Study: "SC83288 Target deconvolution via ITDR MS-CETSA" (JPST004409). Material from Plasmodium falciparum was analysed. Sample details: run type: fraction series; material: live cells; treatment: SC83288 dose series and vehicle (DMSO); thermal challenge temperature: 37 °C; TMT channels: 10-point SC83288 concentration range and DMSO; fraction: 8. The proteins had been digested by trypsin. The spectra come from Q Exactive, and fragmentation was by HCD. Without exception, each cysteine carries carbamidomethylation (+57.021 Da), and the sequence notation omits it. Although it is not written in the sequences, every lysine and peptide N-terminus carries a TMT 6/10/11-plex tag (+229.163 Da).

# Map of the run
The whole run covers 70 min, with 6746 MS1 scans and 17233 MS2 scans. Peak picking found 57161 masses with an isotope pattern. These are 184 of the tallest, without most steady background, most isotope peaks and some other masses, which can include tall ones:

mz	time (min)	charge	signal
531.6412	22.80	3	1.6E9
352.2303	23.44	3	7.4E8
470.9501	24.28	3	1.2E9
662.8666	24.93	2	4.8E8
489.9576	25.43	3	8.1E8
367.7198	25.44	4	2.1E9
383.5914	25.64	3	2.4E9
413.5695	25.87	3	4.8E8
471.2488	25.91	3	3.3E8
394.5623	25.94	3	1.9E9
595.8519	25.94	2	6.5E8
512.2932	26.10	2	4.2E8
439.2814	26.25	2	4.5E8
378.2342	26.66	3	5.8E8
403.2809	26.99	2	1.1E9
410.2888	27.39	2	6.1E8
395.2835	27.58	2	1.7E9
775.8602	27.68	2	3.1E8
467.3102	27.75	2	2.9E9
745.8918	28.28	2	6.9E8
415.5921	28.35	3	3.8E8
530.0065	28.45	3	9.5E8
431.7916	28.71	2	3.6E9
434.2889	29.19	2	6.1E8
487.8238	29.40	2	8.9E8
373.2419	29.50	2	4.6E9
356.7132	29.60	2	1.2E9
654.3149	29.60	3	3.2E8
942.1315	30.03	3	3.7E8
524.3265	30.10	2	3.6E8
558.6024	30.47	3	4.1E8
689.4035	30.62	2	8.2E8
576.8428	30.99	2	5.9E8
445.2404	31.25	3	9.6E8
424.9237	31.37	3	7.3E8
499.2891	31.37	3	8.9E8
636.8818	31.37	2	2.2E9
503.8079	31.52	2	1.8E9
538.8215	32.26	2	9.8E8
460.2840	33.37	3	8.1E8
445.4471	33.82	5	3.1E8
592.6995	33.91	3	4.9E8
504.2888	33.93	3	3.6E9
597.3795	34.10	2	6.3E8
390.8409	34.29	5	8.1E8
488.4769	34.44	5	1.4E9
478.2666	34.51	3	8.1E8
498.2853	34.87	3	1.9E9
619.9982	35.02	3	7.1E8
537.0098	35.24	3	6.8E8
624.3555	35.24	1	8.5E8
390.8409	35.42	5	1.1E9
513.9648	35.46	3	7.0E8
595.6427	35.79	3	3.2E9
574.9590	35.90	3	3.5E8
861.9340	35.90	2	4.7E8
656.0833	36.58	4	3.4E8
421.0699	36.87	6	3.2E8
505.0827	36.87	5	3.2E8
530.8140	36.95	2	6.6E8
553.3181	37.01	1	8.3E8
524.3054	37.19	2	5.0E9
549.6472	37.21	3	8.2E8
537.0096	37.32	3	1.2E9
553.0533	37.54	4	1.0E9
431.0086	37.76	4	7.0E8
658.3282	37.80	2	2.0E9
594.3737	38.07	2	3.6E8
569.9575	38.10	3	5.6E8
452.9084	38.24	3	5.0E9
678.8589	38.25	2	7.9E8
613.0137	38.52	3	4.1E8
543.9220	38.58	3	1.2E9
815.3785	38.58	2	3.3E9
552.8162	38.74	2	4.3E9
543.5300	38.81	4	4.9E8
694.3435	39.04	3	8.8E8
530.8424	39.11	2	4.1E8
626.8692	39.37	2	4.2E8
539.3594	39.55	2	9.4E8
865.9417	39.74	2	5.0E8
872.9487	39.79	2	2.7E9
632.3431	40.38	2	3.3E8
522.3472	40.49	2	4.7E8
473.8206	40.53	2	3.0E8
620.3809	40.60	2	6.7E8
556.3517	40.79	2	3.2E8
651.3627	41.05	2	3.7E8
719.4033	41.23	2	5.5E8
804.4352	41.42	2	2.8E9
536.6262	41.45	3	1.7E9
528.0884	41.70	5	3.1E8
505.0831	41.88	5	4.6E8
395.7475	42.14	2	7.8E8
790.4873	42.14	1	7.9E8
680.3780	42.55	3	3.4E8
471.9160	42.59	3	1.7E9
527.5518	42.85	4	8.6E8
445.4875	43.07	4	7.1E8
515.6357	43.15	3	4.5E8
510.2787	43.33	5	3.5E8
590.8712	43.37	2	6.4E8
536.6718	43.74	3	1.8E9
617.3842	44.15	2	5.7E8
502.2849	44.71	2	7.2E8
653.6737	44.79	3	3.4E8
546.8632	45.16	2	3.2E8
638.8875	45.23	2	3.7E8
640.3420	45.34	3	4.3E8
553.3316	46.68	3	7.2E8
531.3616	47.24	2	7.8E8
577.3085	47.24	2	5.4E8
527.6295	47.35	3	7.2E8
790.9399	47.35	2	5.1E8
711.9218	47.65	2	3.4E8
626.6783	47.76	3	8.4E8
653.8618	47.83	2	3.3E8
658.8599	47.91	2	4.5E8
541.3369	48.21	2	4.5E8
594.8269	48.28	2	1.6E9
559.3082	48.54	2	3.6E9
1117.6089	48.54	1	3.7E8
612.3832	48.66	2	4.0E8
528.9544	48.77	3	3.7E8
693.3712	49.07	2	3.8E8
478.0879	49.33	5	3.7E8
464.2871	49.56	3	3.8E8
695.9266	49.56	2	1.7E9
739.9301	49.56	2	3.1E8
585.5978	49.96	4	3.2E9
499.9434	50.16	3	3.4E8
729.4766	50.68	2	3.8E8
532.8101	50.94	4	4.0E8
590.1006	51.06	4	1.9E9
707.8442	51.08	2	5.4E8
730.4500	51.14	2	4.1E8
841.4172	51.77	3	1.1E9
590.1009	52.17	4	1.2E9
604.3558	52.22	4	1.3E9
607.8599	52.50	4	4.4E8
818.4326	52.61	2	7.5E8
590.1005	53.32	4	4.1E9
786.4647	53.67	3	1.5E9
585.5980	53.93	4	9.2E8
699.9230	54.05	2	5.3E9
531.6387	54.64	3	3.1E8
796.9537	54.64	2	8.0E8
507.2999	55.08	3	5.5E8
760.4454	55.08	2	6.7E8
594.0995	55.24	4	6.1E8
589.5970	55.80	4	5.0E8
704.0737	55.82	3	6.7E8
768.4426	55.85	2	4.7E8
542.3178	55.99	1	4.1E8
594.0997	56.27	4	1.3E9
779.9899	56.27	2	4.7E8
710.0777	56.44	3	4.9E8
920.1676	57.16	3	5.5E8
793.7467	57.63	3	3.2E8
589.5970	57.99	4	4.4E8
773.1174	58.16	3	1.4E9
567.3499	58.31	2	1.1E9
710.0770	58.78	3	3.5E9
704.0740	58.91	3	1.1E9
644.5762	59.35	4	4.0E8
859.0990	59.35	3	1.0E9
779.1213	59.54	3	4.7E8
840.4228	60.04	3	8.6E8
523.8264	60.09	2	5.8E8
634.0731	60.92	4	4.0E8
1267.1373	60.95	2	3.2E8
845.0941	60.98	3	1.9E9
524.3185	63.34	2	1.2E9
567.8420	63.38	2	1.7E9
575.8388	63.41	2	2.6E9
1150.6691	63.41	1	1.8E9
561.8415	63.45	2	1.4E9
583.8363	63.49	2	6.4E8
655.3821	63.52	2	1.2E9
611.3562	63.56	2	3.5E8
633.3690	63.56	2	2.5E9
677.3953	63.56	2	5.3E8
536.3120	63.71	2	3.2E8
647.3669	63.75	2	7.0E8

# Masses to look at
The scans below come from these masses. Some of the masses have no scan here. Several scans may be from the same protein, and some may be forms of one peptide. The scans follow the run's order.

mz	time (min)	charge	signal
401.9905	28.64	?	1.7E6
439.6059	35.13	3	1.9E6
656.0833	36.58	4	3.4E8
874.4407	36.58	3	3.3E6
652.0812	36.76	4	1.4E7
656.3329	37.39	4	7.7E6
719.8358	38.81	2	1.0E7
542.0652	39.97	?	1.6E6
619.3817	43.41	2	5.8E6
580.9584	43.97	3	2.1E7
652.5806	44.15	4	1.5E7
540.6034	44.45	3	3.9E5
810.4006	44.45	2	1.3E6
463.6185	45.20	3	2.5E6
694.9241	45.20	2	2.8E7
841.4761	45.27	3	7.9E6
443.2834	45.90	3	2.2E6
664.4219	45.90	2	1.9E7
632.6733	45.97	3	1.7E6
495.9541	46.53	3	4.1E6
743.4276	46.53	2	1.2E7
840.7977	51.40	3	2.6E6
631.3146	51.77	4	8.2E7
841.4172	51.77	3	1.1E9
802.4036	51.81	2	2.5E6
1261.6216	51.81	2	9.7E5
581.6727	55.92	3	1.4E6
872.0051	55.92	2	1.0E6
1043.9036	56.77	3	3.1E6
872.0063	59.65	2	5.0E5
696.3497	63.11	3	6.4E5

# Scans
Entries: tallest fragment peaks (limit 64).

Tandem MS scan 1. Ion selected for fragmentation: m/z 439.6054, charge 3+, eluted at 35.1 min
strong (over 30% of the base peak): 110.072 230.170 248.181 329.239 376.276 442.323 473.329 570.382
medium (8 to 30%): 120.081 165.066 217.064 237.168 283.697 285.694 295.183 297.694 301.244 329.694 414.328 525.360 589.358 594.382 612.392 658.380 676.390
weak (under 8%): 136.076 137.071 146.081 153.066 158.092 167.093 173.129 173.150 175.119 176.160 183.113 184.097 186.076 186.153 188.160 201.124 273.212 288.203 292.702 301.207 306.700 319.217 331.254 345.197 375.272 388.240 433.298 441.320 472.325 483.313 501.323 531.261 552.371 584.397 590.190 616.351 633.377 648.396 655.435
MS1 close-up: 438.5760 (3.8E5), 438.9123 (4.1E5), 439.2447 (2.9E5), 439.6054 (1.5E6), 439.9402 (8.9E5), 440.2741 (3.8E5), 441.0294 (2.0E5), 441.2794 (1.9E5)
Best hit: VIM(+15.99)SAPPK
Confidence in the match: high
Protein: Glyceraldehyde-3-phosphate dehydrogenase (Q8T6B1)
Annotated peaks:
* 230.170 = whole tag
* 237.168 = y2 2+
* 285.694 = y3 2+
* 301.244 = a1
* 329.239 = b1
* 376.276 = y1
* 414.328 = a2
* 442.323 = b2
* 473.329 = y2
* 525.360 = b3-CH4SO
* 552.371 = y3-H2O
* 570.382 = y3
* 589.358 = b3
* 612.392 = b4-CH4SO
* 648.396 = a4
* 658.380 = b4-H2O
* 676.390 = b4

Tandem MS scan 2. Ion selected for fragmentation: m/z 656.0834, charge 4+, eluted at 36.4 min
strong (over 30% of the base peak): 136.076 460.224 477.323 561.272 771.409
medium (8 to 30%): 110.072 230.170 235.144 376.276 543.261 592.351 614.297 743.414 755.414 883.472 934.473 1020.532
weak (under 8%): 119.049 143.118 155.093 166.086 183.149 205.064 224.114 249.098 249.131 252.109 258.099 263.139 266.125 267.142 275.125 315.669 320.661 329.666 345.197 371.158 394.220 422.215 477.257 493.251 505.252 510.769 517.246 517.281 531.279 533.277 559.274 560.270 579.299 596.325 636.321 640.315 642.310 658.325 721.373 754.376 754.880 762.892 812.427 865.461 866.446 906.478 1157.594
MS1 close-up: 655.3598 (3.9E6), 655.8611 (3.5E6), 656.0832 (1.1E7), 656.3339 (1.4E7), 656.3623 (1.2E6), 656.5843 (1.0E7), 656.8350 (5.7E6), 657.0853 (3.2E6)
Best hit: DDTPIYVM(+15.99)GINHHQYDTK
Confidence in the match: high
Protein: Glyceraldehyde-3-phosphate dehydrogenase (Q8T6B1)
Annotated peaks:
* 110.072 = imm. H
* 136.076 = imm. Y
* 205.064 = int. M(+15.99)G
* 224.114 = int. NH-CO
* 230.170 = whole tag
* 235.144 = int. YV-CO
* 252.109 = int. NH
* 263.139 = int. YV
* 266.125 = int. HQ
* 275.125 = int. HH
* 345.197 = b1
* 376.276 = y1
* 422.215 = int. GINH
* 460.224 = b2
* 477.323 = y2
* 510.769 = y6 2+
* 533.277 = a3
* 543.261 = b3-H2O
* 561.272 = b3
* 579.299 = y7 2+
* 592.351 = y3
* 636.321 = y8 2+
* 640.315 = b4-H2O
* 658.325 = b4
* 721.373 = y10 2+
* 743.414 = a5
* 755.414 = y4
* 771.409 = b5
* 865.461 = y5-H2O
* 866.446 = y5-NH3
* 883.472 = y5
* 906.478 = a6
* 934.473 = b6
* 1020.532 = y6
* 1157.594 = y7

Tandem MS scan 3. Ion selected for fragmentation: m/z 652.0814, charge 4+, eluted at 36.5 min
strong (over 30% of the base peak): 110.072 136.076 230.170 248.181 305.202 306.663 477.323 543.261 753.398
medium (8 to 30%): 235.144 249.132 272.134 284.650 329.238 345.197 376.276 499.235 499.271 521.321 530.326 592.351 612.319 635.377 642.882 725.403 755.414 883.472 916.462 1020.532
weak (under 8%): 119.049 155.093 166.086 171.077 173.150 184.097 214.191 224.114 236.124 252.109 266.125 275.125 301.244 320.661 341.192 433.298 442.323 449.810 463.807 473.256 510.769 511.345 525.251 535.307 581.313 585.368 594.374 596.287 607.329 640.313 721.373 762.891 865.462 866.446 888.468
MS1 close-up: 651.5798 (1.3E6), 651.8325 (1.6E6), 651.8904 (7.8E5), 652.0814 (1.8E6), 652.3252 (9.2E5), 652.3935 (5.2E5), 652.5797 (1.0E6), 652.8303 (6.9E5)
Against scan 2, this peptide measures about 16.01 Da lighter. The peaks in common include scan 2's y1, y2, y3, y4, y5, y6, y6 2+ and y10 2+.
Best hit: DDTPIYVMGINHHQYDTK
Confidence in the match: high
Protein: Glyceraldehyde-3-phosphate dehydrogenase (Q8T6B1)
Annotated peaks:
* 110.072 = imm. H
* 136.076 = imm. Y
* 224.114 = int. NH-CO
* 230.170 = whole tag
* 252.109 = int. NH
* 266.125 = int. HQ
* 275.125 = int. HH
* 345.197 = b1
* 376.276 = y1
* 477.323 = y2
* 510.769 = y6 2+
* 543.261 = b3-H2O
* 592.351 = y3
* 640.313 = b4-H2O
* 721.373 = y10 2+
* 753.398 = b5-H2O
* 755.414 = y4
* 865.462 = y5-H2O
* 866.446 = y5-NH3
* 883.472 = y5
* 916.462 = b6-H2O
* 1020.532 = y6

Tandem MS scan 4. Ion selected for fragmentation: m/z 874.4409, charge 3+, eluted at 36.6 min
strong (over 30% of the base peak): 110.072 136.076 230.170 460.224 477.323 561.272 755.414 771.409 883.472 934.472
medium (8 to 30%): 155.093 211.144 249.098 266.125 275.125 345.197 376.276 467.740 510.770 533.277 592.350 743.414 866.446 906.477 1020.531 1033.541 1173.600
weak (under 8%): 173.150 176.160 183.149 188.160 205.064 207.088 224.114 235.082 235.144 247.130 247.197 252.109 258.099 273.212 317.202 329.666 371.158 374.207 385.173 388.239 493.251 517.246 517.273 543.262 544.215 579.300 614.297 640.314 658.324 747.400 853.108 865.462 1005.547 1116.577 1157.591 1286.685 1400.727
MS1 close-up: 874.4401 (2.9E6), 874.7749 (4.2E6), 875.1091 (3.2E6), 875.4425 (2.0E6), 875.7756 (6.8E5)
The same neutral mass as scan 2, in a different charge state and at about the same time. The peaks in common include that scan's y2, y3, y4, y5, y6, y6 2+, y7 and y7 2+.
Best hit: DDTPIYVM(+15.99)GINHHQYDTK
Confidence in the match: high
Protein: Glyceraldehyde-3-phosphate dehydrogenase (Q8T6B1)
Annotated peaks:
* 110.072 = imm. H
* 136.076 = imm. Y
* 183.149 = int. PI-CO
* 205.064 = int. M(+15.99)G
* 211.144 = int. PI
* 224.114 = int. NH-CO
* 230.170 = whole tag
* 247.130 = int. HH-CO
* 252.109 = int. NH
* 266.125 = int. HQ
* 275.125 = int. HH
* 317.202 = a1
* 345.197 = b1
* 374.207 = int. PIY
* 376.276 = y1
* 460.224 = b2
* 477.323 = y2
* 510.770 = y6 2+
* 533.277 = a3
* 543.262 = b3-H2O
* 544.215 = int. HQYD
* 561.272 = b3
* 579.300 = y7 2+
* 592.350 = y3
* 640.314 = b4-H2O
* 658.324 = b4
* 743.414 = a5
* 755.414 = y4
* 771.409 = b5
* 853.108 = prec-CH4SO 3+
* 865.462 = y5-H2O
* 866.446 = y5-NH3
* 883.472 = y5
* 906.477 = a6
* 934.472 = b6
* 1005.547 = a7
* 1020.531 = y6
* 1033.541 = b7
* 1116.577 = b8-CH4SO
* 1157.591 = y7
* 1173.600 = b9-CH4SO
* 1286.685 = b10-CH4SO
* 1400.727 = b11-CH4SO

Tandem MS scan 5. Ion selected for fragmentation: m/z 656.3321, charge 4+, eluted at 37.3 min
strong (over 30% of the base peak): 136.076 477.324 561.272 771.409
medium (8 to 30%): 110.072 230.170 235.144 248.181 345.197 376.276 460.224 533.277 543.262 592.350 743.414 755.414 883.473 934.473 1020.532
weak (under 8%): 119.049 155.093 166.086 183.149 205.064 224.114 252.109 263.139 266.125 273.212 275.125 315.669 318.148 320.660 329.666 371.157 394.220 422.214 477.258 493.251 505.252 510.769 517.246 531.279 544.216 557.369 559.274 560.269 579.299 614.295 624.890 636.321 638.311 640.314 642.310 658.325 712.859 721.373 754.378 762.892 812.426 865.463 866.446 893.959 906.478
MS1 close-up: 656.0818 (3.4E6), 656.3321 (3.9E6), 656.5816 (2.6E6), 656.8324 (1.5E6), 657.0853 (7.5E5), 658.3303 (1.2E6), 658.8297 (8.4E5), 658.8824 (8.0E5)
Best hit: DDTPIYVM(+15.99)GINHHQYDTK isolated at M+1
Confidence in the match: high
Protein: Glyceraldehyde-3-phosphate dehydrogenase (Q8T6B1)
Annotated peaks:
* 110.072 = imm. H
* 136.076 = imm. Y
* 205.064 = int. M(+15.99)G
* 224.114 = int. NH-CO
* 230.170 = whole tag
* 235.144 = int. YV-CO
* 252.109 = int. NH
* 263.139 = int. YV
* 266.125 = int. HQ
* 275.125 = int. HH
* 318.148 = int. M(+15.99)GI
* 345.197 = b1
* 376.276 = y1
* 422.214 = int. GINH
* 460.224 = b2
* 477.324 = y2
* 510.769 = y6 2+
* 533.277 = a3
* 543.262 = b3-H2O
* 544.216 = int. HQYD
* 561.272 = b3
* 579.299 = y7 2+
* 592.350 = y3
* 636.321 = y8 2+
* 640.314 = b4-H2O
* 658.325 = b4
* 712.859 = y10-NH3 2+
* 721.373 = y10 2+
* 743.414 = a5
* 755.414 = y4
* 771.409 = b5
* 865.463 = y5-H2O
* 866.446 = y5-NH3
* 883.473 = y5
* 906.478 = a6
* 934.473 = b6
* 1020.532 = y6

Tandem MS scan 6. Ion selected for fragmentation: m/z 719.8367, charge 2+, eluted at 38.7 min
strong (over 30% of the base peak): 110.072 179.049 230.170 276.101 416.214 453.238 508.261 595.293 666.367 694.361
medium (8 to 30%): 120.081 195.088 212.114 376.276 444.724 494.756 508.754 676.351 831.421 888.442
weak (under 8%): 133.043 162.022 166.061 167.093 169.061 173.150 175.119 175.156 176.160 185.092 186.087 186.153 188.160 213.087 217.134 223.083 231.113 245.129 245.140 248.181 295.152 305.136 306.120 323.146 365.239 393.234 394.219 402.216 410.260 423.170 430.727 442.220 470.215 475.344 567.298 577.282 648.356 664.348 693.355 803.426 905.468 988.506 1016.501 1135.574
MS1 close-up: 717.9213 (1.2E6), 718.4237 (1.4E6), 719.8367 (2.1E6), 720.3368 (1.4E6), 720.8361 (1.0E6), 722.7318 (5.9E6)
Best hit: YDSVHGQFPC
Confidence in the match: high
Protein: Glyceraldehyde-3-phosphate dehydrogenase (Q8T6B1)
Annotated peaks:
* 110.072 = imm. H
* 120.081 = imm. F
* 133.043 = imm. C(cam)
* 167.093 = int. HG-CO
* 179.049 = y1
* 186.087 = int. GQ
* 195.088 = int. HG
* 217.134 = int. FP-CO
* 230.170 = whole tag
* 245.129 = int. FP
* 276.101 = y2
* 323.146 = int. HGQ
* 365.239 = a1
* 393.234 = b1
* 416.214 = b5 2+
* 423.170 = y3
* 444.724 = b6 2+
* 470.215 = int. HGQF
* 508.261 = b2
* 508.754 = b7 2+
* 567.298 = a3
* 577.282 = b3-H2O
* 595.293 = b3
* 666.367 = a4
* 676.351 = b4-H2O
* 694.361 = b4
* 803.426 = a5
* 831.421 = b5
* 888.442 = b6
* 988.506 = a7
* 1016.501 = b7

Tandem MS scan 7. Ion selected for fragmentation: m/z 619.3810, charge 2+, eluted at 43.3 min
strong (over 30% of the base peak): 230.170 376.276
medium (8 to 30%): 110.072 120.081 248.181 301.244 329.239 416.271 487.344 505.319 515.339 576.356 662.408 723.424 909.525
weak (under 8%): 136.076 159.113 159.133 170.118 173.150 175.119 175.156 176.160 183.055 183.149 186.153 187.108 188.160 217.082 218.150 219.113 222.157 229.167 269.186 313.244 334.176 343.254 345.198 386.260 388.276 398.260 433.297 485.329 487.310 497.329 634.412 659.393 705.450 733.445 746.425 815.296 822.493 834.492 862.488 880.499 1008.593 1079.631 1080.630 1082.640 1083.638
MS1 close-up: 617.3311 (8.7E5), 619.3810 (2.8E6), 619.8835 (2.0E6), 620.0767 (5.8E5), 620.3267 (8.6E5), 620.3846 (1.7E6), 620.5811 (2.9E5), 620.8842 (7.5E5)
Best hit: VSVFAEK
Confidence in the match: high
Protein: Glyceraldehyde-3-phosphate dehydrogenase (Q8T6B1)
Annotated peaks:
* 120.081 = imm. F
* 159.113 = int. SV-CO
* 187.108 = int. SV
* 219.113 = int. FA
* 230.170 = whole tag
* 301.244 = a1
* 329.239 = b1
* 334.176 = int. SVF
* 376.276 = y1
* 388.276 = a2
* 398.260 = b2-H2O
* 416.271 = b2
* 487.310 = y2-H2O
* 487.344 = a3
* 497.329 = b3-H2O
* 505.319 = y2
* 515.339 = b3
* 576.356 = y3
* 634.412 = a4
* 662.408 = b4
* 705.450 = a5
* 723.424 = y4
* 733.445 = b5
* 822.493 = y5
* 834.492 = a6
* 862.488 = b6
* 909.525 = y6

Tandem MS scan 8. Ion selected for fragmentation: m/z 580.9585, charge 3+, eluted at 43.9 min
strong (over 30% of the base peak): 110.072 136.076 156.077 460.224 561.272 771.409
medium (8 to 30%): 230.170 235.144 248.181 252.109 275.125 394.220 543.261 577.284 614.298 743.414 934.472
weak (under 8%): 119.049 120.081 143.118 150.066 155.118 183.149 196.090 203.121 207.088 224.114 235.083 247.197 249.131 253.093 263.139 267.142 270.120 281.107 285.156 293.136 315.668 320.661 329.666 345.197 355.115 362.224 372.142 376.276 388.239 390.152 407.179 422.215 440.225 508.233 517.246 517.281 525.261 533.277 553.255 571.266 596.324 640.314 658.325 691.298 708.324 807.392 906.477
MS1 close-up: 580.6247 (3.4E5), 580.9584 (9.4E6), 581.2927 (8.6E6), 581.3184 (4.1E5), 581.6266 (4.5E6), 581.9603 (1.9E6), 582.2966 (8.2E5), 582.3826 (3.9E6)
Against scan 4, the neutral mass is about 880.45 Da lighter. Shared peaks include that scan's b1, b2, b3, b4, b5 and b6.
Best hit: DDTPIYVMGINHH
Confidence in the match: high
Protein: Glyceraldehyde-3-phosphate dehydrogenase (Q8T6B1)
Annotated peaks:
* 110.072 = imm. H
* 136.076 = imm. Y
* 156.077 = y1
* 224.114 = int. NH-CO
* 230.170 = whole tag
* 235.144 = int. YV-CO
* 252.109 = int. NH
* 263.139 = int. YV
* 275.125 = y2-H2O
* 285.156 = int. GIN
* 293.136 = y2
* 345.197 = b1
* 390.152 = y3-NH3
* 407.179 = y3
* 422.215 = int. GINH
* 460.224 = b2
* 533.277 = a3
* 543.261 = b3-H2O
* 561.272 = b3
* 577.284 = y5
* 640.314 = b4-H2O
* 658.325 = b4
* 691.298 = y6-NH3
* 708.324 = y6
* 743.414 = a5
* 771.409 = b5
* 807.392 = y7
* 906.477 = a6
* 934.472 = b6

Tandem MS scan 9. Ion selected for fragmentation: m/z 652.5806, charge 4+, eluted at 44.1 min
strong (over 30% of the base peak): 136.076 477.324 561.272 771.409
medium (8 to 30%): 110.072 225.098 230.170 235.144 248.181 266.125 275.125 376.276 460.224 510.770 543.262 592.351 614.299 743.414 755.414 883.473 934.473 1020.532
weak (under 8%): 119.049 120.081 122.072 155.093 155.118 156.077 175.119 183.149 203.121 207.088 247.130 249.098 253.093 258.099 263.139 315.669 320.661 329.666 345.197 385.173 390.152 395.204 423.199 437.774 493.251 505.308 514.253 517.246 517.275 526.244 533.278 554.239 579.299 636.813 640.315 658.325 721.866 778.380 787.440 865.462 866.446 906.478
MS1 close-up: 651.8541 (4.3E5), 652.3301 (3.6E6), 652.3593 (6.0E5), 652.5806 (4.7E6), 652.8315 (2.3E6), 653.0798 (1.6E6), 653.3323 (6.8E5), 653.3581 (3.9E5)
Best hit: DDTPIYVMGIN(+0.98)HHQYDTK isolated at M+1
Confidence in the match: fairly high
Protein: Glyceraldehyde-3-phosphate dehydrogenase (Q8T6B1)
Annotated peaks:
* 110.072 = imm. H
* 136.076 = imm. Y
* 225.098 = int. N(+0.98)H-CO
* 230.170 = whole tag
* 235.144 = int. YV-CO
* 247.130 = int. HH-CO
* 253.093 = int. N(+0.98)H
* 263.139 = int. YV
* 266.125 = int. HQ
* 275.125 = int. HH
* 345.197 = b1
* 376.276 = y1
* 390.152 = int. N(+0.98)HH
* 423.199 = int. GIN(+0.98)H
* 460.224 = b2
* 477.324 = y2
* 510.770 = y6 2+
* 533.278 = a3
* 543.262 = b3-H2O
* 561.272 = b3
* 579.299 = y7 2+
* 592.351 = y3
* 636.813 = y8 2+
* 640.315 = b4-H2O
* 658.325 = b4
* 721.866 = y10 2+
* 743.414 = a5
* 755.414 = y4
* 771.409 = b5
* 778.380 = y11-H2O 2+
* 865.462 = y5-H2O
* 866.446 = y5-NH3
* 883.473 = y5
* 906.478 = a6
* 934.473 = b6
* 1020.532 = y6

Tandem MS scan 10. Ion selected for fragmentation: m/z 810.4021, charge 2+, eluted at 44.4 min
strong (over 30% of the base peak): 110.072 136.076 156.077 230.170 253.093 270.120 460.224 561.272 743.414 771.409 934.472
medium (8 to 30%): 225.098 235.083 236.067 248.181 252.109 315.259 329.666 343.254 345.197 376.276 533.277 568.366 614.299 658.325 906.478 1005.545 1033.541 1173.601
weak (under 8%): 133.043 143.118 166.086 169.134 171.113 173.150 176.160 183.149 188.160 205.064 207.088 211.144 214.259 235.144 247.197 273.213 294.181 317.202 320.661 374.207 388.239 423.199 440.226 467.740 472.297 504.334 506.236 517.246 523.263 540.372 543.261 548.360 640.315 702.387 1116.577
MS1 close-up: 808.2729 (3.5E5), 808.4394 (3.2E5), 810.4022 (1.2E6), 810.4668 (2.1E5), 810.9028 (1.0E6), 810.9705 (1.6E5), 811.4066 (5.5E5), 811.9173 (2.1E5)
Relative to scan 4, the neutral mass is about 1001.51 Da lighter. Recurring here: that scan's b1, b2, b3, b4, b5, b6 and b7. Moved by the same mass: that scan's y7 to 156.077 (y1 here).
Best hit: DDTPIYVM(+15.99)GINH
Confidence in the match: high
Protein: Glyceraldehyde-3-phosphate dehydrogenase (Q8T6B1)
Annotated peaks:
* 110.072 = imm. H
* 136.076 = imm. Y
* 143.118 = int. GI-CO
* 156.077 = y1
* 171.113 = int. GI
* 183.149 = int. PI-CO
* 205.064 = int. M(+15.99)G
* 211.144 = int. PI
* 230.170 = whole tag
* 252.109 = y2-H2O
* 253.093 = y2-NH3
* 270.120 = y2
* 317.202 = a1
* 345.197 = b1
* 374.207 = int. PIY
* 423.199 = y4-NH3
* 440.226 = y4
* 460.224 = b2
* 523.263 = y5-CH4SO
* 533.277 = a3
* 543.261 = b3-H2O
* 561.272 = b3
* 640.315 = b4-H2O
* 658.325 = b4
* 743.414 = a5
* 771.409 = b5
* 906.478 = a6
* 934.472 = b6
* 1005.545 = a7
* 1033.541 = b7
* 1116.577 = b8-CH4SO
* 1173.601 = b9-CH4SO

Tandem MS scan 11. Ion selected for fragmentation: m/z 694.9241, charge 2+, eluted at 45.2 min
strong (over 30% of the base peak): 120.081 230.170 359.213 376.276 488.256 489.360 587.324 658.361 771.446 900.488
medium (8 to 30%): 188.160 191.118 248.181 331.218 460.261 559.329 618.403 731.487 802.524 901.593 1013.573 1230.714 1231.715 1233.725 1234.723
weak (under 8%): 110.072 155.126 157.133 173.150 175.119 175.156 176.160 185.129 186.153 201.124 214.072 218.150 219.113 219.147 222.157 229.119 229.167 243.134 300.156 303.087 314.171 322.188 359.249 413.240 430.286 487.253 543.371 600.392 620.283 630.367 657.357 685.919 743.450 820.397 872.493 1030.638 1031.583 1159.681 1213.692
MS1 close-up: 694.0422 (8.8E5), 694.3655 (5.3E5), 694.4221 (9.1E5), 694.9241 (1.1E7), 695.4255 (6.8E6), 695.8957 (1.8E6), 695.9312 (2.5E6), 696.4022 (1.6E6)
Best hit: EEVALEIK
Confidence in the match: high
Protein: Glyceraldehyde-3-phosphate dehydrogenase (Q8T6B1)
Annotated peaks:
* 157.133 = int. AL-CO
* 185.129 = int. AL
* 201.124 = int. EV-CO
* 229.119 = int. EV
* 230.170 = whole tag
* 243.134 = int. LE
* 300.156 = int. EVA
* 314.171 = int. ALE
* 331.218 = a1
* 359.213 = b1
* 359.249 = y1-NH3
* 376.276 = y1
* 413.240 = int. EVAL
* 460.261 = a2
* 488.256 = b2
* 489.360 = y2
* 559.329 = a3
* 587.324 = b3
* 600.392 = y3-H2O
* 618.403 = y3
* 630.367 = a4
* 658.361 = b4
* 685.919 = prec-H2O 2+
* 731.487 = y4
* 743.450 = a5
* 771.446 = b5
* 802.524 = y5
* 872.493 = a6
* 900.488 = b6
* 901.593 = y6
* 1013.573 = b7
* 1030.638 = y7

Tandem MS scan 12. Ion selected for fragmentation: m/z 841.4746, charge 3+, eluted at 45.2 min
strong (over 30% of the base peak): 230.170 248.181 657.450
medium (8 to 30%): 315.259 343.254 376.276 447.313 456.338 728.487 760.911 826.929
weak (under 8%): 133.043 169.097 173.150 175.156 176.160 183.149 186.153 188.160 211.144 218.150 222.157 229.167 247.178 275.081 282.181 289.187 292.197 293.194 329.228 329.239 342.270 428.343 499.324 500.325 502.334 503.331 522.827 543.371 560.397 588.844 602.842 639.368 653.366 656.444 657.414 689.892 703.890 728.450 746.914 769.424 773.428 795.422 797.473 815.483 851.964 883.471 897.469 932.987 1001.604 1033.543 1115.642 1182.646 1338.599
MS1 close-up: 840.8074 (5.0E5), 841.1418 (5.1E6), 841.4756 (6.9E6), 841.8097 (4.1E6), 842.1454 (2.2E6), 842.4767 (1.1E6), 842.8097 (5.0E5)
Best hit: QLIVSNASCTTNCLAPLAK isolated at M+3
Confidence in the match: medium
Protein: Glyceraldehyde-3-phosphate dehydrogenase (Q8T6B1), if the peptide is right
Annotated peaks:
* 133.043 = imm. C(cam)
* 230.170 = whole tag
* 282.181 = int. LAP
* 329.228 = y4 2+
* 376.276 = y1
* 447.313 = y2
* 543.371 = y3-NH3
* 560.397 = y3
* 657.450 = y4
* 728.487 = y5
* 1001.604 = y7
* 1115.642 = y8

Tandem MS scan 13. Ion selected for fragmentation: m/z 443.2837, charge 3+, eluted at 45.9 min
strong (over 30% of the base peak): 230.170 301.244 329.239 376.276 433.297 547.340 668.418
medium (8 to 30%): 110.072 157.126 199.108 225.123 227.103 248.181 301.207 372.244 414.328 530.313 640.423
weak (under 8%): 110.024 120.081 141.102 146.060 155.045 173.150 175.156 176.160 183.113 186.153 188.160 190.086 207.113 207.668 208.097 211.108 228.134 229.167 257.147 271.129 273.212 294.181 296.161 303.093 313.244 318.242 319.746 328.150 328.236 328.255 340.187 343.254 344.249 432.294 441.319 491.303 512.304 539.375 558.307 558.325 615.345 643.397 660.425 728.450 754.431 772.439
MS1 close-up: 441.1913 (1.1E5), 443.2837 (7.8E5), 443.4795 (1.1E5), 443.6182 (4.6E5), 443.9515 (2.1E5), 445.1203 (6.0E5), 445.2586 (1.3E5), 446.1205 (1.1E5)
Best hit: VLPELNGK
Confidence in the match: high
Protein: Glyceraldehyde-3-phosphate dehydrogenase (Q8T6B1)
Annotated peaks:
* 199.108 = int. PE-CO
* 227.103 = int. PE
* 228.134 = int. LN
* 230.170 = whole tag
* 301.244 = a1
* 329.239 = b1
* 340.187 = int. LPE
* 376.276 = y1
* 414.328 = a2
* 433.297 = y2
* 491.303 = y7-H2O 2+
* 530.313 = y3-NH3
* 539.375 = b3
* 547.340 = y3
* 640.423 = a4
* 643.397 = y4-NH3
* 660.425 = y4
* 668.418 = b4
* 772.439 = y5-NH3

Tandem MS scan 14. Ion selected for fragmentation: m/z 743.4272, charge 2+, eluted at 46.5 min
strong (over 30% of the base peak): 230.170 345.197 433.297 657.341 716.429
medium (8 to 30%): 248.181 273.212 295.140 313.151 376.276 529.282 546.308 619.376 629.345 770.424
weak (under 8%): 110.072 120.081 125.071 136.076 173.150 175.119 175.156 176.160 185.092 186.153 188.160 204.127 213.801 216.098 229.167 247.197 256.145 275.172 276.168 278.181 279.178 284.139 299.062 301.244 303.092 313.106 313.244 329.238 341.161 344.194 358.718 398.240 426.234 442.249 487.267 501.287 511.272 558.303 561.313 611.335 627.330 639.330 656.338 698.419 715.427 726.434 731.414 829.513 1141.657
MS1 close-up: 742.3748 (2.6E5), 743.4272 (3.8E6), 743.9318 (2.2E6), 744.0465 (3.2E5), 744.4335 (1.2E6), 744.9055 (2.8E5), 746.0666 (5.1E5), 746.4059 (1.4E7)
Best hit: DPSQIPWGK
Confidence in the match: high
Protein: Glyceraldehyde-3-phosphate dehydrogenase (Q8T6B1)
Annotated peaks:
* 185.092 = int. PS
* 216.098 = int. SQ
* 230.170 = whole tag
* 256.145 = int. PW-CO
* 284.139 = int. PW
* 295.140 = int. PSQ-H2O
* 313.151 = int. PSQ
* 341.161 = int. PWG
* 345.197 = b1
* 358.718 = y4 2+
* 376.276 = y1
* 426.234 = int. PSQI
* 433.297 = y2
* 442.249 = b2
* 501.287 = a3
* 511.272 = b3-H2O
* 529.282 = b3
* 619.376 = y3
* 629.345 = a4
* 639.330 = b4-H2O
* 657.341 = b4
* 698.419 = y4-H2O
* 716.429 = y4
* 770.424 = b5
* 829.513 = y5
* 1141.657 = y8

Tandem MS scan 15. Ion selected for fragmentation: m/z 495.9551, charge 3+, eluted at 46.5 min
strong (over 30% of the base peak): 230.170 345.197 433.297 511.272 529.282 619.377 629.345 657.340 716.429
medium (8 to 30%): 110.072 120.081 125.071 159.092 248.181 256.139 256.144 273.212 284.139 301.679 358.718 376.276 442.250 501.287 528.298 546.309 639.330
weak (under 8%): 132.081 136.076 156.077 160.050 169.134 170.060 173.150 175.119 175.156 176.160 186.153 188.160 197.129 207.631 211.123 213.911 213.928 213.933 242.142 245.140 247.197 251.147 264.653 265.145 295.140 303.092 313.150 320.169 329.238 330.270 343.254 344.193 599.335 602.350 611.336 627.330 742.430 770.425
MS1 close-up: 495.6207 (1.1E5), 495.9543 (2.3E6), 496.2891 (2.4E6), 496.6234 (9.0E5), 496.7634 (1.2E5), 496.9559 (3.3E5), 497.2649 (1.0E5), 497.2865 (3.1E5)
The same neutral mass as scan 14, at another charge and at about the same time. Recurring here: scan 14's b3, b4, b5, y1, y2, y3, y4 and y4 2+.
Best hit: DPSQIPWGK
Confidence in the match: high
Protein: Glyceraldehyde-3-phosphate dehydrogenase (Q8T6B1)
Annotated peaks:
* 159.092 = imm. W
* 230.170 = whole tag
* 256.144 = int. PW-CO
* 284.139 = int. PW
* 295.140 = int. PSQ-H2O
* 301.679 = y3-NH3 2+
* 313.150 = int. PSQ
* 345.197 = b1
* 358.718 = y4 2+
* 376.276 = y1
* 433.297 = y2
* 442.250 = b2
* 501.287 = a3
* 511.272 = b3-H2O
* 529.282 = b3
* 602.350 = y3-NH3
* 619.377 = y3
* 629.345 = a4
* 639.330 = b4-H2O
* 657.340 = b4
* 716.429 = y4
* 742.430 = a5
* 770.425 = b5

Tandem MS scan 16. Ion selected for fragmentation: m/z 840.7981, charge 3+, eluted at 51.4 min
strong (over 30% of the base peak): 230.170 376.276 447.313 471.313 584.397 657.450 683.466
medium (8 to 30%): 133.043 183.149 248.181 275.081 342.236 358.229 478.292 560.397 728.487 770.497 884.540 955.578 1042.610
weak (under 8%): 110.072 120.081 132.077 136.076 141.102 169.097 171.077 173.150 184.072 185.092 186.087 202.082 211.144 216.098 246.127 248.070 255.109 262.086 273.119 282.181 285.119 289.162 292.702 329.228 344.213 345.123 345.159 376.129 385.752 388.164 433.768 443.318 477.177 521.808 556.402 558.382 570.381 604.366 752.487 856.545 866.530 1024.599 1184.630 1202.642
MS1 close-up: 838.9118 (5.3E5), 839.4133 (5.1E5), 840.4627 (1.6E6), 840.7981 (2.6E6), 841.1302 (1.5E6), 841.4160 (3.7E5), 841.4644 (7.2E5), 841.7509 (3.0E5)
Best hit: QLIVSNASCTTNCLAPLAK isolated at M+1
Confidence in the match: high
Protein: Glyceraldehyde-3-phosphate dehydrogenase (Q8T6B1)
Annotated peaks:
* 133.043 = imm. C(cam)
* 141.102 = int. AP-CO
* 169.097 = int. AP
* 183.149 = int. PL-CO
* 184.072 = int. SN-H2O
* 186.087 = int. NA
* 202.082 = int. SN
* 211.144 = int. PL
* 216.098 = int. TN
* 230.170 = whole tag
* 248.070 = int. SC
* 255.109 = int. SNA-H2O
* 262.086 = int. CT
* 273.119 = int. SNA
* 275.081 = int. NC
* 282.181 = int. LAP
* 329.228 = y4 2+
* 345.159 = int. CLA
* 358.229 = b1
* 376.129 = int. TNC
* 376.276 = y1
* 388.164 = int. NCL
* 443.318 = a2
* 447.313 = y2
* 471.313 = b2
* 477.177 = int. CTTN
* 556.402 = a3
* 560.397 = y3
* 584.397 = b3
* 657.450 = y4
* 683.466 = b4
* 728.487 = y5
* 752.487 = b5-H2O
* 770.497 = b5
* 856.545 = a6
* 866.530 = b6-H2O
* 884.540 = b6
* 955.578 = b7
* 1024.599 = b8-H2O
* 1042.610 = b8
* 1184.630 = b9-H2O
* 1202.642 = b9

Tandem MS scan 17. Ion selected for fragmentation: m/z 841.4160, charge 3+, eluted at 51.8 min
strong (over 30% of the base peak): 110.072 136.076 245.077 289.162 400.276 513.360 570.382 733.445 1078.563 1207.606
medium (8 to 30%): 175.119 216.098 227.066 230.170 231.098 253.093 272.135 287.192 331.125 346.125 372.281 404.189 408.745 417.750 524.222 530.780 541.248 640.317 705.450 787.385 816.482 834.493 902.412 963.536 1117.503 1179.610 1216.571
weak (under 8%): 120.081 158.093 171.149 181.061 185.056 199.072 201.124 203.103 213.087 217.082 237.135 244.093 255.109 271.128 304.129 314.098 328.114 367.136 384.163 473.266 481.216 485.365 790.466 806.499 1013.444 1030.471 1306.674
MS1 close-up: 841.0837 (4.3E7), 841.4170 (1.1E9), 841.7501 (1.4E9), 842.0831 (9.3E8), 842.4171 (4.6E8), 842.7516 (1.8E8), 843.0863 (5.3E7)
Best hit: GILGYTEDEVVSQDFVHDNR
Confidence in the match: high
Protein: Glyceraldehyde-3-phosphate dehydrogenase (Q8T6B1)
Annotated peaks:
* 110.072 = imm. H
* 120.081 = imm. F
* 136.076 = imm. Y
* 158.093 = y1-NH3
* 175.119 = y1
* 203.103 = int. TE-CO
* 213.087 = int. TE-H2O
* 216.098 = int. SQ
* 217.082 = int. ED-CO
* 227.066 = int. ED-H2O
* 230.170 = whole tag
* 231.098 = int. TE
* 237.135 = int. VH
* 244.093 = int. QD
* 245.077 = int. ED
* 253.093 = int. HD
* 271.128 = y4 2+
* 272.135 = y2-NH3
* 287.192 = b1
* 289.162 = y2
* 328.114 = int. TED-H2O
* 331.125 = int. SQD
* 346.125 = int. TED
* 367.136 = int. HDN
* 372.281 = a2
* 400.276 = b2
* 404.189 = y3
* 485.365 = a3
* 513.360 = b3
* 524.222 = y4-NH3
* 541.248 = y4
* 570.382 = b4
* 640.317 = y5
* 705.450 = a5
* 733.445 = b5
* 787.385 = y6
* 806.499 = a6
* 816.482 = b6-H2O
* 834.493 = b6
* 902.412 = y7
* 963.536 = b7
* 1013.444 = y8-NH3
* 1030.471 = y8
* 1078.563 = b8
* 1117.503 = y9
* 1179.610 = a9
* 1207.606 = b9
* 1216.571 = y10
* 1306.674 = b10

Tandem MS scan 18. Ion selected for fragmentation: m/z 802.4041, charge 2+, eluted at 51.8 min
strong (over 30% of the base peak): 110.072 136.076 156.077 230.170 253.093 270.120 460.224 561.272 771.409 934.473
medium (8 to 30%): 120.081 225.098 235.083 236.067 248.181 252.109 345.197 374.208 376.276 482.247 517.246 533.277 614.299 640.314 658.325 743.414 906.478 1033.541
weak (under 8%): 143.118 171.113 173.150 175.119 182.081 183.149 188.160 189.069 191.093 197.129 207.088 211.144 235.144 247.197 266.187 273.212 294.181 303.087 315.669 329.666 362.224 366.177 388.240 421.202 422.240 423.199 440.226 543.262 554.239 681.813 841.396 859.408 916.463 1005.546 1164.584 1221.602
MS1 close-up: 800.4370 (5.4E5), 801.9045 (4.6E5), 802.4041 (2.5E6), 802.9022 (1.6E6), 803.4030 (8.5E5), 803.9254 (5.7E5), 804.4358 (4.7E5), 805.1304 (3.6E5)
Against scan 10, the neutral mass is about 16.00 Da lighter. Recurring here: scan 10's b3, b4, b5, b6, b7, y1, y2 and y4.
Best hit: DDTPIYVMGINH
Confidence in the match: high
Protein: Glyceraldehyde-3-phosphate dehydrogenase (Q8T6B1)
Annotated peaks:
* 110.072 = imm. H
* 136.076 = imm. Y
* 143.118 = int. GI-CO
* 156.077 = y1
* 171.113 = int. GI
* 183.149 = int. PI-CO
* 189.069 = int. MG
* 211.144 = int. PI
* 230.170 = whole tag
* 252.109 = y2-H2O
* 253.093 = y2-NH3
* 270.120 = y2
* 345.197 = b1
* 366.177 = y3-NH3
* 374.208 = int. PIY
* 423.199 = y4-NH3
* 440.226 = y4
* 460.224 = b2
* 533.277 = a3
* 543.262 = b3-H2O
* 554.239 = y5-NH3
* 561.272 = b3
* 640.314 = b4-H2O
* 658.325 = b4
* 743.414 = a5
* 771.409 = b5
* 906.478 = a6
* 916.463 = b6-H2O
* 934.473 = b6
* 1005.546 = a7
* 1033.541 = b7
* 1164.584 = b8
* 1221.602 = b9

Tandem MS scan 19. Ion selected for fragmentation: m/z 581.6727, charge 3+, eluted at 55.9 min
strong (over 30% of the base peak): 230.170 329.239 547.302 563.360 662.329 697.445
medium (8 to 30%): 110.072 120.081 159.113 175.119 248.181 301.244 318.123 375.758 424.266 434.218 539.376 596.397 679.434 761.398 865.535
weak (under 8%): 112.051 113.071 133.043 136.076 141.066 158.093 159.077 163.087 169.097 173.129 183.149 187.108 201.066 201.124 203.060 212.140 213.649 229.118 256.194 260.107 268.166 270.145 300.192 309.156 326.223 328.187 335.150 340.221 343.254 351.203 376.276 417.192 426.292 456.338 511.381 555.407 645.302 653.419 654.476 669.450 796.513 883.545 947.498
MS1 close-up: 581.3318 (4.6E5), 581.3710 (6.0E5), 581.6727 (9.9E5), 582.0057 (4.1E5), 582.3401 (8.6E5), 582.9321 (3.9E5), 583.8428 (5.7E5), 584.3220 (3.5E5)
Best hit: VPIGTVSVVDLVCR
Confidence in the match: high
Protein: Glyceraldehyde-3-phosphate dehydrogenase (Q8T6B1)
Annotated peaks:
* 133.043 = imm. C(cam)
* 141.066 = int. GT-H2O
* 158.093 = y1-NH3
* 159.077 = int. GT
* 159.113 = int. VS-CO
* 169.097 = int. VS-H2O
* 173.129 = int. TV-CO
* 175.119 = y1
* 187.108 = int. VS
* 201.124 = int. TV
* 229.118 = int. DL
* 230.170 = whole tag
* 260.107 = int. VC
* 268.166 = int. PIG
* 301.244 = a1
* 318.123 = y2-NH3
* 328.187 = int. VDL
* 329.239 = b1
* 335.150 = y2
* 417.192 = y3-NH3
* 426.292 = b2
* 434.218 = y3
* 511.381 = a3
* 539.376 = b3
* 547.302 = y4
* 596.397 = b4
* 645.302 = y5-NH3
* 662.329 = y5
* 669.450 = a5
* 679.434 = b5-H2O
* 697.445 = b5
* 761.398 = y6
* 796.513 = b6
* 865.535 = b7-H2O
* 883.545 = b7
* 947.498 = y8

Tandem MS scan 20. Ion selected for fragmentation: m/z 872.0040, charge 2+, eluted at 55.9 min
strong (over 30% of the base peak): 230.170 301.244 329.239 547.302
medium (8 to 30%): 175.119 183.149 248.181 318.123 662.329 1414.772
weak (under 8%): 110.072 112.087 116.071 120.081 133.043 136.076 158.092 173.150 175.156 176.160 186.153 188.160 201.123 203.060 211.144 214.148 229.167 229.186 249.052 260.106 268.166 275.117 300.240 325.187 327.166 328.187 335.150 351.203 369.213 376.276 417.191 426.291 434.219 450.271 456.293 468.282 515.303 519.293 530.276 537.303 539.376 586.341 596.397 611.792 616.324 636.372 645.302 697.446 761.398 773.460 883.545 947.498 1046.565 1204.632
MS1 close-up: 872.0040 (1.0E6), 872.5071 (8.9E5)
The same neutral mass as scan 19, in a different charge state and at about the same time. The peaks in common include that scan's b7, y1, y2, y3, y4, y5, y6 and y8.
Best hit: VPIGTVSVVDLVCR
Confidence in the match: high
Protein: Glyceraldehyde-3-phosphate dehydrogenase (Q8T6B1)
Annotated peaks:
* 112.087 = imm. R-NH3
* 133.043 = imm. C(cam)
* 158.092 = y1-NH3
* 175.119 = y1
* 183.149 = int. PI-CO
* 201.123 = int. TV
* 211.144 = int. PI
* 230.170 = whole tag
* 260.106 = int. VC
* 268.166 = int. PIG
* 301.244 = a1
* 318.123 = y2-NH3
* 328.187 = int. VDL
* 329.239 = b1
* 335.150 = y2
* 369.213 = int. PIGT
* 417.191 = y3-NH3
* 426.291 = b2
* 434.219 = y3
* 468.282 = int. PIGTV
* 530.276 = y4-NH3
* 539.376 = b3
* 547.302 = y4
* 596.397 = b4
* 645.302 = y5-NH3
* 662.329 = y5
* 697.446 = b5
* 761.398 = y6
* 883.545 = b7
* 947.498 = y8
* 1046.565 = y9
* 1204.632 = y11
* 1414.772 = y13

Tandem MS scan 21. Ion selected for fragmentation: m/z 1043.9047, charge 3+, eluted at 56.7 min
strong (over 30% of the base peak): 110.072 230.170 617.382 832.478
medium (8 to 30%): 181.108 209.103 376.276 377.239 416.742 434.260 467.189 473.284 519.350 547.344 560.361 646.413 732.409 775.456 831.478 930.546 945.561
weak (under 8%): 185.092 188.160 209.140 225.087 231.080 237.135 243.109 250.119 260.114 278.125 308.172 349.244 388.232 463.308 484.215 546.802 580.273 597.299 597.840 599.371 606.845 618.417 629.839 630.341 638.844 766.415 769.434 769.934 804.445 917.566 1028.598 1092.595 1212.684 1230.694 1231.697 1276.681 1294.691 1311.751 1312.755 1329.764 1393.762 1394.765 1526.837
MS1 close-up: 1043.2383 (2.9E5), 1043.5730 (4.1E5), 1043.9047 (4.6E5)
Best hit: FGIVEGLMTTVHASTANQLVVDGPSK
Confidence in the match: high
Protein: Glyceraldehyde-3-phosphate dehydrogenase (Q8T6B1)
Annotated peaks:
* 110.072 = imm. H
* 181.108 = int. HA-CO
* 185.092 = int. PS
* 209.103 = int. HA
* 209.140 = int. VH-CO
* 230.170 = whole tag
* 237.135 = int. VH
* 243.109 = int. NQ
* 308.172 = int. VHA
* 349.244 = a1
* 376.276 = y1
* 377.239 = b1
* 434.260 = b2
* 463.308 = y2
* 519.350 = a3
* 547.344 = b3
* 560.361 = y3
* 599.371 = y4-H2O
* 617.382 = y4
* 618.417 = a4
* 646.413 = b4
* 732.409 = y5
* 775.456 = b5
* 831.478 = y6
* 832.478 = b6
* 917.566 = a7
* 930.546 = y7
* 945.561 = b7
* 1276.681 = b23-H2O 2+
* 1526.837 = y13-H2O

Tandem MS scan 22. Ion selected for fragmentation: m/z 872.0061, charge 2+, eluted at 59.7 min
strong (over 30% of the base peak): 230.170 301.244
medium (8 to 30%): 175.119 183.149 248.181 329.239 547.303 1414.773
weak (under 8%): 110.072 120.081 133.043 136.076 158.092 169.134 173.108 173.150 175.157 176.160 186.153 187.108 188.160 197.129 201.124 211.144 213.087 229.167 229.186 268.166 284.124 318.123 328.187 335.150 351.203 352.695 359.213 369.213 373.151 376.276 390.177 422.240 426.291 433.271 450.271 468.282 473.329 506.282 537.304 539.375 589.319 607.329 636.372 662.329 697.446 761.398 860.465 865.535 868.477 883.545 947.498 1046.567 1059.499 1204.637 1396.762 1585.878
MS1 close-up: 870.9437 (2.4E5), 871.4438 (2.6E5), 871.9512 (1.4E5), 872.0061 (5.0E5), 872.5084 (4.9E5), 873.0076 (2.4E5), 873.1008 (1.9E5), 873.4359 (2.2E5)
Same neutral mass as scan 19, in a different charge state, but 4 min later. Shared peaks include scan 19's b5, b7, y1, y2, y4, y5, y6 and y8.
Best hit: VPIGTVSVVDLVCR
Confidence in the match: high
Protein: Glyceraldehyde-3-phosphate dehydrogenase (Q8T6B1)
Annotated peaks:
* 133.043 = imm. C(cam)
* 158.092 = y1-NH3
* 175.119 = y1
* 230.170 = whole tag
* 268.166 = int. PIG
* 301.244 = a1
* 318.123 = y2-NH3
* 328.187 = int. VDL
* 329.239 = b1
* 335.150 = y2
* 369.213 = int. PIGT
* 426.291 = b2
* 468.282 = int. PIGTV
* 539.375 = b3
* 547.303 = y4
* 662.329 = y5
* 697.446 = b5
* 761.398 = y6
* 860.465 = y7
* 865.535 = b7-H2O
* 883.545 = b7
* 947.498 = y8
* 1046.567 = y9
* 1204.637 = y11
* 1396.762 = y13-H2O
* 1414.773 = y13

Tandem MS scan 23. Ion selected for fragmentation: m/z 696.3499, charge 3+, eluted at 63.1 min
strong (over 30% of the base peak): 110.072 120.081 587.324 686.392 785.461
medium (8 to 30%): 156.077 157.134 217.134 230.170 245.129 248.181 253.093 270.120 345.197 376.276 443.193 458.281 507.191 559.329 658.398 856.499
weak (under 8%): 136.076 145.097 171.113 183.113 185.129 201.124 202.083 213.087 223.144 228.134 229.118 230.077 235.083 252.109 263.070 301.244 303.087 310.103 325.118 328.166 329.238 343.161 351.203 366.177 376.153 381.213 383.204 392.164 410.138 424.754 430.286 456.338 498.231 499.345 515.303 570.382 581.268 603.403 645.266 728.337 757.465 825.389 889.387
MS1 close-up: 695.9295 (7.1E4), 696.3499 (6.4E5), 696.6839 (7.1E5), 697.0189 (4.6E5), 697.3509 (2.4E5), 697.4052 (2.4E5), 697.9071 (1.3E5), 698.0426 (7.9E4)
Best hit: DIEVVAINDPFM(+15.99)DLNH
Confidence in the match: high
Protein: Glyceraldehyde-3-phosphate dehydrogenase (Q8T6B1)
Annotated peaks:
* 110.072 = imm. H
* 120.081 = imm. F
* 156.077 = y1
* 157.134 = int. AI-CO
* 171.113 = int. VA
* 185.129 = int. AI
* 201.124 = int. EV-CO
* 202.083 = int. ND-CO
* 213.087 = int. DP
* 217.134 = int. PF-CO
* 228.134 = int. IN
* 229.118 = int. EV
* 230.077 = int. ND
* 230.170 = whole tag
* 245.129 = int. PF
* 252.109 = y2-H2O
* 253.093 = y2-NH3
* 263.070 = int. M(+15.99)D
* 270.120 = y2
* 343.161 = int. IND
* 345.197 = b1
* 366.177 = y3-NH3
* 376.153 = int. M(+15.99)DL
* 383.204 = y3
* 392.164 = int. PFM(+15.99)
* 410.138 = int. FM(+15.99)D
* 430.286 = a2
* 458.281 = b2
* 498.231 = y4
* 507.191 = int. DPFM(+15.99)
* 559.329 = a3
* 581.268 = y5-CH4SO
* 587.324 = b3
* 645.266 = y5
* 658.398 = a4
* 686.392 = b4
* 728.337 = y6-CH4SO
* 757.465 = a5
* 785.461 = b5
* 825.389 = y7-CH4SO
* 856.499 = b6
* 889.387 = y7

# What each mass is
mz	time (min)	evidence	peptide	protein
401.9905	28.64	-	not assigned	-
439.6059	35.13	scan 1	VIM(+15.99)SAPPK	Glyceraldehyde-3-phosphate dehydrogenase (Q8T6B1)
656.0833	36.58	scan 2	DDTPIYVM(+15.99)GINHHQYDTK	Glyceraldehyde-3-phosphate dehydrogenase (Q8T6B1)
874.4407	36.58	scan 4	DDTPIYVM(+15.99)GINHHQYDTK	Glyceraldehyde-3-phosphate dehydrogenase (Q8T6B1)
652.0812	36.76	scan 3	DDTPIYVMGINHHQYDTK	Glyceraldehyde-3-phosphate dehydrogenase (Q8T6B1)
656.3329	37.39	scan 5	DDTPIYVM(+15.99)GINHHQYDTK isolated at M+1	Glyceraldehyde-3-phosphate dehydrogenase (Q8T6B1)
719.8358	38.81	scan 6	YDSVHGQFPC	Glyceraldehyde-3-phosphate dehydrogenase (Q8T6B1)
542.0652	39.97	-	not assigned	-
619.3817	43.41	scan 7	VSVFAEK	Glyceraldehyde-3-phosphate dehydrogenase (Q8T6B1)
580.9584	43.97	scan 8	DDTPIYVMGINHH	Glyceraldehyde-3-phosphate dehydrogenase (Q8T6B1)
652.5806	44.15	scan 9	DDTPIYVMGIN(+0.98)HHQYDTK isolated at M+1	Glyceraldehyde-3-phosphate dehydrogenase (Q8T6B1)
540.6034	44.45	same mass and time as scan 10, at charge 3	DDTPIYVM(+15.99)GINH	Glyceraldehyde-3-phosphate dehydrogenase (Q8T6B1)
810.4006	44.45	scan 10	DDTPIYVM(+15.99)GINH	Glyceraldehyde-3-phosphate dehydrogenase (Q8T6B1)
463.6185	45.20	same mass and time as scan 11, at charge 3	EEVALEIK	Glyceraldehyde-3-phosphate dehydrogenase (Q8T6B1)
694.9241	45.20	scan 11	EEVALEIK	Glyceraldehyde-3-phosphate dehydrogenase (Q8T6B1)
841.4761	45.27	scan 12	QLIVSNASCTTNCLAPLAK isolated at M+3 (uncertain)	Glyceraldehyde-3-phosphate dehydrogenase (Q8T6B1), if the peptide is right
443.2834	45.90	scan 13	VLPELNGK	Glyceraldehyde-3-phosphate dehydrogenase (Q8T6B1)
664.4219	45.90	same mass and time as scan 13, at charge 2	VLPELNGK	Glyceraldehyde-3-phosphate dehydrogenase (Q8T6B1)
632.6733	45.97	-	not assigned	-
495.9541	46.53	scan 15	DPSQIPWGK	Glyceraldehyde-3-phosphate dehydrogenase (Q8T6B1)
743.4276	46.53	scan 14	DPSQIPWGK	Glyceraldehyde-3-phosphate dehydrogenase (Q8T6B1)
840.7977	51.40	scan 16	QLIVSNASCTTNCLAPLAK isolated at M+1	Glyceraldehyde-3-phosphate dehydrogenase (Q8T6B1)
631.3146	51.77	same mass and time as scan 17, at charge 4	GILGYTEDEVVSQDFVHDNR	Glyceraldehyde-3-phosphate dehydrogenase (Q8T6B1)
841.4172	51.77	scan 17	GILGYTEDEVVSQDFVHDNR	Glyceraldehyde-3-phosphate dehydrogenase (Q8T6B1)
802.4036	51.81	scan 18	DDTPIYVMGINH	Glyceraldehyde-3-phosphate dehydrogenase (Q8T6B1)
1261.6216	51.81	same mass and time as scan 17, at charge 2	GILGYTEDEVVSQDFVHDNR	Glyceraldehyde-3-phosphate dehydrogenase (Q8T6B1)
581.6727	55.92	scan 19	VPIGTVSVVDLVCR	Glyceraldehyde-3-phosphate dehydrogenase (Q8T6B1)
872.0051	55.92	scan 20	VPIGTVSVVDLVCR	Glyceraldehyde-3-phosphate dehydrogenase (Q8T6B1)
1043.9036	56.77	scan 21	FGIVEGLMTTVHASTANQLVVDGPSK	Glyceraldehyde-3-phosphate dehydrogenase (Q8T6B1)
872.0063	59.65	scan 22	VPIGTVSVVDLVCR	Glyceraldehyde-3-phosphate dehydrogenase (Q8T6B1)
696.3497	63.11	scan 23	DIEVVAINDPFM(+15.99)DLNH	Glyceraldehyde-3-phosphate dehydrogenase (Q8T6B1)

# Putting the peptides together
- Scans 1, 2, 3, 4, 5, 6, 7, 8, 9, 10, 11, 13, 14, 15, 16, 17, 18, 19, 20, 21, 22 and 23: 14 peptides of Glyceraldehyde-3-phosphate dehydrogenase (Q8T6B1). These scans cover residues 27-42, 49-58, 74-89, 119-163, 169-194, 223-230, 238-251, 259-266 and 275-294 of its 337 residues. Scan 12 may belong here too.